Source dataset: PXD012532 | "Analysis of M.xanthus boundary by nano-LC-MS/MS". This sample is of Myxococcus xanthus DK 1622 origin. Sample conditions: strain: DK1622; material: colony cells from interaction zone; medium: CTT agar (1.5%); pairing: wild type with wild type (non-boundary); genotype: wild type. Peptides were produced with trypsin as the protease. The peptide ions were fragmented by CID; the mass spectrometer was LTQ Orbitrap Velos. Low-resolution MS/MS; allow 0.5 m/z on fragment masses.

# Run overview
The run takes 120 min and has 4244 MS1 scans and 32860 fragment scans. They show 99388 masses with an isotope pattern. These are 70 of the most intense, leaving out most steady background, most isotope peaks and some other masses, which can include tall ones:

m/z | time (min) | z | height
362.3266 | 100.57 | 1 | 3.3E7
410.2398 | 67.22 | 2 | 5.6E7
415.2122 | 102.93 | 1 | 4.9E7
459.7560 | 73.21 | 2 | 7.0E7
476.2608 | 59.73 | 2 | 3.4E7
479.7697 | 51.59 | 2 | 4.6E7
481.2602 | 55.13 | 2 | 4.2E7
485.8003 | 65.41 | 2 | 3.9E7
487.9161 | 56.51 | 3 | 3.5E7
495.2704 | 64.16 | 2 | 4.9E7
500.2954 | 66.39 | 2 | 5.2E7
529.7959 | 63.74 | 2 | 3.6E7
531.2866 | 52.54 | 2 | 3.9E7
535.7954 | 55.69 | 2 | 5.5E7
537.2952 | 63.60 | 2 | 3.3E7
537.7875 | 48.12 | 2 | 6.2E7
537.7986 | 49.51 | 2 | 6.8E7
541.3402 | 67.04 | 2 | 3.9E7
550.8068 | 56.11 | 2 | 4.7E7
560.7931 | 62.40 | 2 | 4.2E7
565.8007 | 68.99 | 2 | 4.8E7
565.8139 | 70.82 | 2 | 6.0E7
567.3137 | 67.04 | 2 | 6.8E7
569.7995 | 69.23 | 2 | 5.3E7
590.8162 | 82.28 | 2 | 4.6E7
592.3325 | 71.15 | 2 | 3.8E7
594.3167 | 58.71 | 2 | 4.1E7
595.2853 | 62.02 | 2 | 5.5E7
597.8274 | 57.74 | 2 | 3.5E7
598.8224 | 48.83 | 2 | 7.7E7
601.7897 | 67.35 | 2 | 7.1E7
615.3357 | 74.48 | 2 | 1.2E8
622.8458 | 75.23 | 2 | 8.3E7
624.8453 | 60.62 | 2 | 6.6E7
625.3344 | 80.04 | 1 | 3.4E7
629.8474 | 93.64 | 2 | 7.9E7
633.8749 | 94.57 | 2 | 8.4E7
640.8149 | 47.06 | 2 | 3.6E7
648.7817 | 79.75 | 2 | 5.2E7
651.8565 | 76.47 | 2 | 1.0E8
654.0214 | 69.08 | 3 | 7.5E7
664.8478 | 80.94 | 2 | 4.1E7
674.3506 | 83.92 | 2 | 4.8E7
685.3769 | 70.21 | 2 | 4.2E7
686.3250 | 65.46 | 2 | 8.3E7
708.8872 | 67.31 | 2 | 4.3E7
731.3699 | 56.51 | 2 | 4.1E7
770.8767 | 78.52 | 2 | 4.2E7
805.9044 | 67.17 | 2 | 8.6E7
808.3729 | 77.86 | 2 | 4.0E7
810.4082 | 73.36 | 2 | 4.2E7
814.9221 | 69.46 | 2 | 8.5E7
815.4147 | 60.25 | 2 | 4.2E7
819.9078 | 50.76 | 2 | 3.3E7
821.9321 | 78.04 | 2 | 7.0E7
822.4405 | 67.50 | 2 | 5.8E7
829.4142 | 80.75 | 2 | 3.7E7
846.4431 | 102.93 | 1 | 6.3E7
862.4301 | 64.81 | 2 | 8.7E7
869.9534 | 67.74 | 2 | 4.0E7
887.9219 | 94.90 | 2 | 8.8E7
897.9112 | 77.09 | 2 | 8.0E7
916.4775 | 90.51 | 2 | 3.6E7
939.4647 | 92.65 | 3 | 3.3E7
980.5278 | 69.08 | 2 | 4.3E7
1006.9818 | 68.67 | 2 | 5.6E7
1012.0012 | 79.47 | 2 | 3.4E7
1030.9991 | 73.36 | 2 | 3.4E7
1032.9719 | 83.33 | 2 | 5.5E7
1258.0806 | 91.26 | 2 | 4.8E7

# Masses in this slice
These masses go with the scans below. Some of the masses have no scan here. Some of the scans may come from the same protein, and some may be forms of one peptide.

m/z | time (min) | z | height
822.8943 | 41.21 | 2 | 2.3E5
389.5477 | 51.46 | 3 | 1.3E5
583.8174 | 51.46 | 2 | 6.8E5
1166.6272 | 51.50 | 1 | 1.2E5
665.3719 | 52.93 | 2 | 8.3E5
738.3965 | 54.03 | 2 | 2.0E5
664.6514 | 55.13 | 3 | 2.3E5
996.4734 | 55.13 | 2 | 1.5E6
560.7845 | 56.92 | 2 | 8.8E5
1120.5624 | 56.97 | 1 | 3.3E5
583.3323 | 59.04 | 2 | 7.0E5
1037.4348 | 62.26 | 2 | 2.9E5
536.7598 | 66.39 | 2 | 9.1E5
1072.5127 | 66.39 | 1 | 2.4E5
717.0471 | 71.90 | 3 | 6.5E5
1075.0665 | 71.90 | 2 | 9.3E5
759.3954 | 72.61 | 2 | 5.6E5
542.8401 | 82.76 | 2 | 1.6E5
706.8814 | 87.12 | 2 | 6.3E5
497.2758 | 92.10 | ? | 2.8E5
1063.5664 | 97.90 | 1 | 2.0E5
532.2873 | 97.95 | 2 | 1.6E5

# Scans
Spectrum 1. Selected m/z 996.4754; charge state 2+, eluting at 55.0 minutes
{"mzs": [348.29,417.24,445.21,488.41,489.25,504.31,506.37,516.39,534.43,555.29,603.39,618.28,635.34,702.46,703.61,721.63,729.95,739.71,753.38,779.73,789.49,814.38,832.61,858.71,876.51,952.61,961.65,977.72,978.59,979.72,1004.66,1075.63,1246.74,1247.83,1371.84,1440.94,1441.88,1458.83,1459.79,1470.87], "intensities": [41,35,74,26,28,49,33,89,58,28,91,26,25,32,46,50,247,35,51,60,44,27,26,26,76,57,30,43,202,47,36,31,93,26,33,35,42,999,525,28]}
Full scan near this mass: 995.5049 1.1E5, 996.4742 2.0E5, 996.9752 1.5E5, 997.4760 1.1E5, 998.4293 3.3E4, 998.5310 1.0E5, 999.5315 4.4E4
Labelled peaks:
- b3, 348.29
- b4-H2O, 417.24
- y5, 504.31
- a5, 506.37
- b5-H2O, 516.39
- b5, 534.43
- y6, 603.39
- y7, 702.46
- y15^2+, 729.95
- y16^2+, 779.73
- y8, 789.49
- y9, 876.51
- y10, 1004.66
- y11, 1075.63
- y13, 1246.74
- y13 M+1, 1247.83
- b14-H2O, 1371.84
- y15-H2O, 1440.94
- y15-NH3, 1441.88
- y15, 1458.83
- y15 M+1, 1459.79
- b15-H2O, 1470.87
Ranked matches: {"FEASVPDGNAQSSVVQSGGR": 0.99}
Protein: Lipoprotein (MXAN_1426, Q1DCE0)

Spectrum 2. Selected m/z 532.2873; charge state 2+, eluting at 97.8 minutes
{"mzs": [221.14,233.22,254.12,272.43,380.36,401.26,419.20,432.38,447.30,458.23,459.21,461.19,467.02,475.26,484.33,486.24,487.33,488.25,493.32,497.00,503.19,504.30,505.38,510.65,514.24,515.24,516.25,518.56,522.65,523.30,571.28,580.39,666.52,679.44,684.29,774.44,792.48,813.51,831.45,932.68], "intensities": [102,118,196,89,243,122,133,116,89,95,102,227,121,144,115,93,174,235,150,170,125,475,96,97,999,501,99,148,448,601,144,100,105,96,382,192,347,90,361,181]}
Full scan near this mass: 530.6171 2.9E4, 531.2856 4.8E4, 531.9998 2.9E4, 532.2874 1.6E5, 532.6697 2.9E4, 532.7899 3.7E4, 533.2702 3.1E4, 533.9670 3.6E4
Labelled peaks:
- y2, 233.22
- b3-H2O, 254.12
- y3, 380.36
- b5, 484.33
- y4, 493.32
- precursor-H2O^2+, 523.30
- b6, 571.28
- y5, 580.39
- b7, 684.29
- y7-H2O, 774.44
- y7, 792.48
- b8-H2O, 813.51
- b8, 831.45
Ranked matches: {"ASLPDSLFTL": 0.99}
Protein: Lipoprotein (MXAN_1426, Q1DCE0)

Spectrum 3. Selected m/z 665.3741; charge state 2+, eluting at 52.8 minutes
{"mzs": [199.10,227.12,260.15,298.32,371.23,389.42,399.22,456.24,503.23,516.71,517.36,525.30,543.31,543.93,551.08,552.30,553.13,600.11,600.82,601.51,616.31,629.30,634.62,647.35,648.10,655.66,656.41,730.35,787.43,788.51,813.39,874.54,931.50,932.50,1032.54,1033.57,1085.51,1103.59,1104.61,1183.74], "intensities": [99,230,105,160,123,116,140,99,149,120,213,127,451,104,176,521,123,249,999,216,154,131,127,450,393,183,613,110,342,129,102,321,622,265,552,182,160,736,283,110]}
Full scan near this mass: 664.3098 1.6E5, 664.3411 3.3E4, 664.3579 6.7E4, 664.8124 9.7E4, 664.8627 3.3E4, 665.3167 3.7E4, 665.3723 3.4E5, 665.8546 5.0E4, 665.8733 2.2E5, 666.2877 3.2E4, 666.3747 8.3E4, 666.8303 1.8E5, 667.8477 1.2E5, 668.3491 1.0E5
Labelled peaks:
- a2, 199.10
- b2, 227.12
- y2, 260.15
- b3, 298.32
- a4 or y3-H2O, 371.23
- y3, 389.42
- b4, 399.22
- b5, 456.24
- y10^2+, 516.71
- y4, 517.36
- b6-H2O, 525.30
- b6, 543.31
- y11^2+, 552.30
- b7 or y12-H2O^2+, 600.11
- y5, 616.31
- precursor-H2O^2+, 656.41
- y6, 730.35
- y7, 787.43
- y7 M+1, 788.51
- b9, 813.39
- y8, 874.54
- y9, 931.50
- y9 M+1, 932.50
- y10, 1032.54
- y10 M+1, 1033.57
- y11-H2O, 1085.51
- y11, 1103.59
- y11 M+1, 1104.61
- b12, 1183.74
Ranked matches: {"LLATGSGNVQELK": 0.99}
Protein: Lipoprotein (MXAN_1426, Q1DCE0)

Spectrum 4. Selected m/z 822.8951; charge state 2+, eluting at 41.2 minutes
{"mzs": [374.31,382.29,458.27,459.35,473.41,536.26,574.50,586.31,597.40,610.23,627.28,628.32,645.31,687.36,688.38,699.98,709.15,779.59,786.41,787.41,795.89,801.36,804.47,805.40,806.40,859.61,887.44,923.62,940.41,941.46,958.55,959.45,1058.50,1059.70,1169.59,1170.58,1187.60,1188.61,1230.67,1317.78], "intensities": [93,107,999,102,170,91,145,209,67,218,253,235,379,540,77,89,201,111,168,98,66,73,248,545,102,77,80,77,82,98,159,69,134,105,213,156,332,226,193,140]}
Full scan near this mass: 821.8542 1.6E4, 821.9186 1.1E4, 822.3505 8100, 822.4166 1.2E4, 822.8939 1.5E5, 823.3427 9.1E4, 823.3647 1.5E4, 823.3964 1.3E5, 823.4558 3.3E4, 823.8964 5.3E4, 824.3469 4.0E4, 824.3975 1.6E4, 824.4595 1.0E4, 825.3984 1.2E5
Labelled peaks:
- y4, 458.27
- y4 M+1, 459.35
- y5, 586.31
- b7-NH3, 627.28
- y6, 687.36
- y6 M+1, 688.38
- y14-H2O^2+, 699.98
- y14^2+, 709.15
- y7, 786.41
- y7 M+1, 787.41
- b9, 859.61
- y8, 887.44
- b10-H2O, 940.41
- b10-NH3, 941.46
- b10, 958.55
- b10 M+1, 959.45
- y10, 1058.50
- y10 M+1, 1059.70
- b12-H2O, 1169.59
- b12, 1187.60
- b12 M+1, 1188.61
- y12, 1230.67
- y13, 1317.78
Ranked matches: {"VEVSGDGNTVTQPADR": 0.99}
Protein: Bacterial Ig-like domain (Group 1)/fibronectin type III domain protein (MXAN_5837, Q1D049)

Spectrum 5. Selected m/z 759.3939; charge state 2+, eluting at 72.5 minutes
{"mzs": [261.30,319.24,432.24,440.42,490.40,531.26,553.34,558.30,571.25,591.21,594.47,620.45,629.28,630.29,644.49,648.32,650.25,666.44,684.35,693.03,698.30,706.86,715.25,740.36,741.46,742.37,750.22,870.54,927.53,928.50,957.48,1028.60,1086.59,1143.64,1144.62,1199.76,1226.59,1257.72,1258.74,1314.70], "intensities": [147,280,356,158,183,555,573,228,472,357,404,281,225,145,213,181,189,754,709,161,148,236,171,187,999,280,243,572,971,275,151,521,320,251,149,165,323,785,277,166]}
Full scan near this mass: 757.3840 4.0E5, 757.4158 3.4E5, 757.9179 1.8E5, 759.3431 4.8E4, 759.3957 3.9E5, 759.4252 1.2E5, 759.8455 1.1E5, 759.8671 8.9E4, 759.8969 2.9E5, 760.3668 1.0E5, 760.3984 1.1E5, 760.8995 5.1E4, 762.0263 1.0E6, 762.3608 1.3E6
Labelled peaks:
- b2, 261.30
- y3, 319.24
- y4, 432.24
- b4, 490.40
- y5, 531.26
- b5, 591.21
- y12-H2O^2+ or a6, 620.45
- y12^2+, 629.28
- y6, 644.49
- b6, 648.32
- y8, 870.54
- y9, 927.53
- y9 M+1, 928.50
- y10, 1028.60
- b10, 1086.59
- y11, 1143.64
- y11 M+1, 1144.62
- b11, 1199.76
- y12, 1257.72
- y12 M+1, 1258.74
- b12, 1314.70
Ranked matches: {"IFNDTGPEIVIDGK": 0.99}
Protein: Lipoprotein (MXAN_2793, Q1D8L3)

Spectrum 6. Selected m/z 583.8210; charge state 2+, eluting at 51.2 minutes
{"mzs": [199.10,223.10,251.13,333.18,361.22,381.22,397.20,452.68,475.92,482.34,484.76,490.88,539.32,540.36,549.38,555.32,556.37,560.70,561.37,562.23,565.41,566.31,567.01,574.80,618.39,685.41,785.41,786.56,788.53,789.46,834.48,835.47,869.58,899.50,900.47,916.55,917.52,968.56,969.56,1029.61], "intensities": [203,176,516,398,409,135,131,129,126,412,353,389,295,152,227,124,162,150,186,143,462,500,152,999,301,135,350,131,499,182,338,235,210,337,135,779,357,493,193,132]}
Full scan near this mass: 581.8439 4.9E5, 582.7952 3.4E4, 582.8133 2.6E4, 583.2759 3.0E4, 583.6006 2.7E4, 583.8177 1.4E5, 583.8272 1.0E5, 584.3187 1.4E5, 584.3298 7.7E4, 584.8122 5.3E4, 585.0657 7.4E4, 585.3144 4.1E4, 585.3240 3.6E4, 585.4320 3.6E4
Labelled peaks:
- a2, 223.10
- b2, 251.13
- y3, 333.18
- b3-H2O, 361.22
- b5, 549.38
- y5, 561.37
- precursor-H2O^2+, 574.80
- y6, 618.39
- y8, 788.53
- y8 M+1, 789.46
- b8, 834.48
- b8 M+1, 835.47
- y9, 916.55
- y9 M+1, 917.52
- y10, 1029.61
Ranked matches: {"HLQGLGIDTGR": 0.99}
Protein: Lipoprotein (MXAN_1426, Q1DCE0)

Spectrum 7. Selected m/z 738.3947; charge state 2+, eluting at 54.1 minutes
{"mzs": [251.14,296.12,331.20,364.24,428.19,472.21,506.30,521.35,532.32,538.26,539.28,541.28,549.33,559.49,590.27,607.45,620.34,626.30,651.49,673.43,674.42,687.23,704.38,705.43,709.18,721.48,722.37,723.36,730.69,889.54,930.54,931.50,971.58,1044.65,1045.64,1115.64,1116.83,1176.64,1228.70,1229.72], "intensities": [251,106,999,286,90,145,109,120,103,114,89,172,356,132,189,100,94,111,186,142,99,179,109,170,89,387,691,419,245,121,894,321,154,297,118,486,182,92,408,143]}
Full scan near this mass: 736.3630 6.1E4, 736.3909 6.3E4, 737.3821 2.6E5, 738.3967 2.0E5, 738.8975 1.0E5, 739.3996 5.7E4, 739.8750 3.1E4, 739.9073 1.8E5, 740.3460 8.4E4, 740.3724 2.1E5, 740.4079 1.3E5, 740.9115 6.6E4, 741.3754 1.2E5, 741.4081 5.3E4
Labelled peaks:
- b5, 506.30
- y7, 673.43
Ranked matches: {"PGTHIIALGADEPGK": 0.35, "RAMSLDAARESLR": 0.10}
More than one peptide fits the precursor and some of the fragments.
Protein: Ornithine cyclodeaminase/mu-crystallin family protein (MXAN_7058, Q1CWQ2), if the peptide is right

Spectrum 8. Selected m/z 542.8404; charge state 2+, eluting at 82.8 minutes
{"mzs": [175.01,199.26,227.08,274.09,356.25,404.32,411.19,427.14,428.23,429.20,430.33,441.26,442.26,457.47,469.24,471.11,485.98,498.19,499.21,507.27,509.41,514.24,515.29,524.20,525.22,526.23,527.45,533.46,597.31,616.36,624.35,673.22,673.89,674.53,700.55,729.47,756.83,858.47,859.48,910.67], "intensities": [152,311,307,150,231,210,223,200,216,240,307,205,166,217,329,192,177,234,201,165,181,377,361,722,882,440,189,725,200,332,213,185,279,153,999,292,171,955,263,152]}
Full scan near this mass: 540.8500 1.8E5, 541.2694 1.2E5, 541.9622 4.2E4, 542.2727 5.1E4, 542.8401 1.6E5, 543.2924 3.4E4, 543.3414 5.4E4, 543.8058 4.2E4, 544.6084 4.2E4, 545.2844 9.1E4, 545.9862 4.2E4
Labelled peaks:
- y1, 175.01
- a2, 199.26
- b2, 227.08
- y2, 274.09
- b3, 356.25
- a4, 441.26
- b4, 469.24
- y4, 515.29
- precursor-H2O^2+, 533.46
- y5, 616.36
- y6, 729.47
- y7, 858.47
- y7 M+1, 859.48
- b8, 910.67
Ranked matches: {"LLELTQLVR": 0.99}
Protein: Uncharacterized protein (MXAN_1099, Q1DDB4)

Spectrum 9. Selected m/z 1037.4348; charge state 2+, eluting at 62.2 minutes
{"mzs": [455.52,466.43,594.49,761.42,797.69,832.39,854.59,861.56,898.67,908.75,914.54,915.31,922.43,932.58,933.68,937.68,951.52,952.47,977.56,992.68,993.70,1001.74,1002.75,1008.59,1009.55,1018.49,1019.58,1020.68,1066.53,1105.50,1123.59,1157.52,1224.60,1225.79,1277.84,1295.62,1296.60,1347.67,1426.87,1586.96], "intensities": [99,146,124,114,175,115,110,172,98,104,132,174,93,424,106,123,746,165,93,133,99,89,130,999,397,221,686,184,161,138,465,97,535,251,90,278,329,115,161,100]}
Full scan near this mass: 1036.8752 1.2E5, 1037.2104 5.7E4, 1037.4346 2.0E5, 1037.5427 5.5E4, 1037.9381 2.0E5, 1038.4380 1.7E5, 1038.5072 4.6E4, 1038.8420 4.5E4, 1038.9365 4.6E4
Labelled peaks:
- y4, 466.43
- y5, 594.49
- b7-H2O, 761.42
- b8-H2O, 832.39
- y7, 854.59
- y17^2+, 937.68
- y8 or b9, 951.52
- y9, 1008.59
- y9 M+1, 1009.55
- b10, 1066.53
- b11-H2O, 1105.50
- y10 or b11, 1123.59
- y11, 1224.60
- y11 M+1, 1225.79
- y12, 1295.62
- y13, 1426.87
- y14, 1586.96
Ranked matches: {"SIGDDC[Carbamidomethyl]MATDGPPYQGAYR": 0.99}
Protein: Lipoprotein (MXAN_5446, Q1D184)

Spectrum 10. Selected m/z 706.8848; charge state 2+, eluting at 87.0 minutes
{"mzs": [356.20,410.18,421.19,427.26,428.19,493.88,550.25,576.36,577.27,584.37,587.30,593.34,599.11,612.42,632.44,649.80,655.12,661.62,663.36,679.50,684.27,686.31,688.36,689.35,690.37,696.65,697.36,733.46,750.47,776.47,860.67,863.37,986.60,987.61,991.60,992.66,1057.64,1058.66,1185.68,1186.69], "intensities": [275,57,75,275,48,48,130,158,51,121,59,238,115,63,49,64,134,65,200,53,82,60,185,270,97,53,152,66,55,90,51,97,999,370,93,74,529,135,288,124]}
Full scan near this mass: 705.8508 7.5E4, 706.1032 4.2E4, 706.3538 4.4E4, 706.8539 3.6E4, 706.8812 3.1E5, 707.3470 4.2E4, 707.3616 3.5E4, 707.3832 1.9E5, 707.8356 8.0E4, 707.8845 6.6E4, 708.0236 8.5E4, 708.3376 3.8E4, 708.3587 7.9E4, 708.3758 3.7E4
Labelled peaks:
- b3, 356.20
- b4-NH3, 410.18
- y3, 421.19
- b4, 427.26
- b4 M+1, 428.19
- y8^2+, 493.88
- y4, 550.25
- y10-H2O^2+, 584.37
- y10^2+, 593.34
- y5, 663.36
- b7-NH3, 733.46
- b7, 750.47
- y6, 776.47
- y8, 986.60
- y8 M+1, 987.61
- b9, 992.66
- y9, 1057.64
- y9 M+1, 1058.66
- y10, 1185.68
- y10 M+1, 1186.69
Ranked matches: {"NLQAPLLLEDMR": 0.99}
Protein: Ornithine cyclodeaminase/mu-crystallin family protein (MXAN_7058, Q1CWQ2)

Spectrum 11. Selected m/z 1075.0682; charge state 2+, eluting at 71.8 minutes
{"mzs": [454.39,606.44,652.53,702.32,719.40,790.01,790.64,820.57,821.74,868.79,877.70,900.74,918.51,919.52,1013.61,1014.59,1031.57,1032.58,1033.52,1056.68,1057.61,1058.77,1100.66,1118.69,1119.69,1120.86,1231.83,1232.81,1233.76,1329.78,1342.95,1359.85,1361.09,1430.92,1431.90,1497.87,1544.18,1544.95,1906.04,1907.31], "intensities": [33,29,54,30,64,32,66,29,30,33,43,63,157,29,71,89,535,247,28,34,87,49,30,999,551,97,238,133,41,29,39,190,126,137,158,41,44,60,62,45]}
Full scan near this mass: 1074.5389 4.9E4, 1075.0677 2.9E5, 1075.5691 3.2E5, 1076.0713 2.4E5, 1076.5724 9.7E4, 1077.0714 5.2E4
Labelled peaks:
- y4, 454.39
- b6, 606.44
- y6, 652.53
- b7-NH3, 702.32
- b7, 719.40
- b8, 790.64
- y8, 820.57
- y9, 877.70
- y19^2+, 900.74
- b9, 918.51
- b9 M+1, 919.52
- b10-H2O, 1013.61
- b10-NH3, 1014.59
- b10, 1031.57
- b10 M+1, 1032.58
- y12, 1118.69
- y12 M+1, 1119.69
- y13, 1231.83
- y13 M+1, 1232.81
- b14, 1329.78
- y14-NH3, 1342.95
- y14, 1359.85
- y15, 1430.92
- b16, 1497.87
- y16, 1544.18
- b20, 1906.04
Ranked matches: {"AYDAGQLAQLPSGGPAPTPLPK": 0.99}
Protein: DUF2760 domain-containing protein (MXAN_5321, Q1D1K2)

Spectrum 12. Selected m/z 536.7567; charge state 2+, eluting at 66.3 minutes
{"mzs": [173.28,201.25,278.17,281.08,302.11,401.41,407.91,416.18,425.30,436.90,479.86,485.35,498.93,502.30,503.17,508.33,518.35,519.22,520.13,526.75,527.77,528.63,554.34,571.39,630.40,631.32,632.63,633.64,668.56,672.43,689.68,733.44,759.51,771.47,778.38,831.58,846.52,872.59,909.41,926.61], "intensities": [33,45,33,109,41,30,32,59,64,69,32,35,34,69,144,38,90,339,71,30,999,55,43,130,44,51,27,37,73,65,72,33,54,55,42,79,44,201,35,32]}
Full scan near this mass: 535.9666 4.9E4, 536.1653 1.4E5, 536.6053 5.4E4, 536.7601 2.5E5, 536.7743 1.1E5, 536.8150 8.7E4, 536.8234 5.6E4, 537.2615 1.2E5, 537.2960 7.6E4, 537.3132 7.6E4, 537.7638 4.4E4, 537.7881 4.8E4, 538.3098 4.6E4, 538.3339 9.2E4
Labelled peaks:
- y2, 278.17
- y3, 425.30
- b4-NH3, 502.30
- b4, 519.22
- b4 M+1, 520.13
- precursor-H2O^2+, 527.77
- y4, 554.34
- b5-H2O, 630.40
- b5-NH3, 631.32
- y5, 668.56
- b6-NH3, 778.38
- y6, 831.58
- b7-NH3, 909.41
Ranked matches: {"QLYNEFMK": 0.95}
Protein: Tol-pal system protein YbgF (ygbF, Q1D227)

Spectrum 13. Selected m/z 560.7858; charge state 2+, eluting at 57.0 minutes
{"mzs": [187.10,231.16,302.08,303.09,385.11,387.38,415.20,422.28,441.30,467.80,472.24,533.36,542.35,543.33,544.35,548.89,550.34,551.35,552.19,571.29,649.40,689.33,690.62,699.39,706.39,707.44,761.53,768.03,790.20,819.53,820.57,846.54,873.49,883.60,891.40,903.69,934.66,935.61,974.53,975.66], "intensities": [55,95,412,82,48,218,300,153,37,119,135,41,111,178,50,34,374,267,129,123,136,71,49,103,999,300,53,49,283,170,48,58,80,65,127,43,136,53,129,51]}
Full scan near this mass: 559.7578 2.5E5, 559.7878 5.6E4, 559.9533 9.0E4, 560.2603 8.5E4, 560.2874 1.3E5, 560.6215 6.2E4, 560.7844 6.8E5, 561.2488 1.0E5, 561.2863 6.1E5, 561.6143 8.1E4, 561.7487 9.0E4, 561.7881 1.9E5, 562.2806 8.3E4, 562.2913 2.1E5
Labelled peaks:
- b2, 187.10
- b3, 302.08
- b4, 415.20
- y3, 422.28
- y8^2+, 467.80
- b5, 472.24
- y4-NH3, 533.36
- a6, 543.33
- y4, 550.34
- b6, 571.29
- y5, 649.40
- y6-NH3, 689.33
- b7, 699.39
- y6, 706.39
- y6 M+1, 707.44
- y7, 819.53
- y7 M+1, 820.57
- b8, 846.54
- y8, 934.66
- y8 M+1, 935.61
- b9, 974.53
- b9 M+1, 975.66
Ranked matches: {"DADIGVQFQK": 0.99}
Protein: Tol-pal system protein YbgF (ygbF, Q1D227)

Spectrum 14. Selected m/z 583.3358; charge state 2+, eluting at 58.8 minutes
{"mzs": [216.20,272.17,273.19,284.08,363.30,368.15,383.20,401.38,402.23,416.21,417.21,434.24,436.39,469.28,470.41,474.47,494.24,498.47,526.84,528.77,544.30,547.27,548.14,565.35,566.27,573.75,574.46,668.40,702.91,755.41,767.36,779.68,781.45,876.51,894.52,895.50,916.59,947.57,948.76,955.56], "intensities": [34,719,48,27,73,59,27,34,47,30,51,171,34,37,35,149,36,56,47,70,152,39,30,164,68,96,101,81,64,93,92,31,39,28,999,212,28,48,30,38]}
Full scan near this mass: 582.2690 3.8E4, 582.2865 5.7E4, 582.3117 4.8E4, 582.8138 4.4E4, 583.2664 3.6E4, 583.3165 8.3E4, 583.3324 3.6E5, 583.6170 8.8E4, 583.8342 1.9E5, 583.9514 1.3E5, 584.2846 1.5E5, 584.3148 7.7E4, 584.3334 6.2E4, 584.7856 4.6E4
Labelled peaks:
- y2, 272.17
- a4, 383.20
- y10^2+, 526.84
- precursor-H2O^2+, 574.46
- y6, 668.40
- y7, 755.41
- b9-H2O, 876.51
- b9, 894.52
- b9 M+1, 895.50
- y9, 955.56
Ranked matches: {"LPTVSPAIDPR": 0.98}
Protein: DUF2760 domain-containing protein (MXAN_5321, Q1D1K2)

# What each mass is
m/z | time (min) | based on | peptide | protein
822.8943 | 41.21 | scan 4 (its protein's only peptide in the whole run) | VEVSGDGNTVTQPADR | Bacterial Ig-like domain (Group 1)/fibronectin type III domain protein (Q1D049) (rests on one peptide)
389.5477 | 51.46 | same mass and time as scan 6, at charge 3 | HLQGLGIDTGR | Lipoprotein (Q1DCE0)
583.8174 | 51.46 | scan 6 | HLQGLGIDTGR | Lipoprotein (Q1DCE0)
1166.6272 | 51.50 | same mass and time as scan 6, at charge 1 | HLQGLGIDTGR | Lipoprotein (Q1DCE0)
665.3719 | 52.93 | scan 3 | LLATGSGNVQELK | Lipoprotein (Q1DCE0)
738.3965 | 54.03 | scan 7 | PGTHIIALGADEPGK (only a guess) | Ornithine cyclodeaminase/mu-crystallin family protein (Q1CWQ2), if the peptide is right
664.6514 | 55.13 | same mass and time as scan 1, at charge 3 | FEASVPDGNAQSSVVQSGGR | Lipoprotein (Q1DCE0)
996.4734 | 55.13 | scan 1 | FEASVPDGNAQSSVVQSGGR | Lipoprotein (Q1DCE0)
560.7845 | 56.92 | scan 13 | DADIGVQFQK | ygbF
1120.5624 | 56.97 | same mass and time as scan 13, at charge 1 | DADIGVQFQK | ygbF
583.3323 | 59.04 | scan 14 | LPTVSPAIDPR | DUF2760 domain-containing protein (Q1D1K2)
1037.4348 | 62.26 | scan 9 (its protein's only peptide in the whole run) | SIGDDC[Carbamidomethyl]MATDGPPYQGAYR | Lipoprotein (Q1D184) (rests on one peptide)
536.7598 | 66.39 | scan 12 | QLYNEFMK | ygbF
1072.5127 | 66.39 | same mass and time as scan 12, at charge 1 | QLYNEFMK | ygbF
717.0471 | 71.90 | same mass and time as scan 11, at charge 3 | AYDAGQLAQLPSGGPAPTPLPK | DUF2760 domain-containing protein (Q1D1K2)
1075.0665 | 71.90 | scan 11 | AYDAGQLAQLPSGGPAPTPLPK | DUF2760 domain-containing protein (Q1D1K2)
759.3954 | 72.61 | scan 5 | IFNDTGPEIVIDGK | Lipoprotein (Q1D8L3)
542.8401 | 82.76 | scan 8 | LLELTQLVR | Uncharacterized protein (Q1DDB4)
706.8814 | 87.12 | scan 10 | NLQAPLLLEDMR | Ornithine cyclodeaminase/mu-crystallin family protein (Q1CWQ2)
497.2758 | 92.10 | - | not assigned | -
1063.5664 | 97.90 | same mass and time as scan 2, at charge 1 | ASLPDSLFTL | Lipoprotein (Q1DCE0)
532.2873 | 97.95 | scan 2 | ASLPDSLFTL | Lipoprotein (Q1DCE0)

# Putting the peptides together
- Scans 1, 2, 3 and 6: 4 peptides of Lipoprotein (MXAN_1426, Q1DCE0). These scans cover residues 87-106, 127-139, 145-155 and 242-251 of its 251 residues.
- Scans 11 and 14: 2 peptides of DUF2760 domain-containing protein (MXAN_5321, Q1D1K2). These scans cover residues 40-61 and 188-198 of its 208 residues.
- Scans 12 and 13: 2 peptides of Tol-pal system protein YbgF (ygbF, Q1D227). These scans cover residues 122-131 and 212-219 of its 323 residues.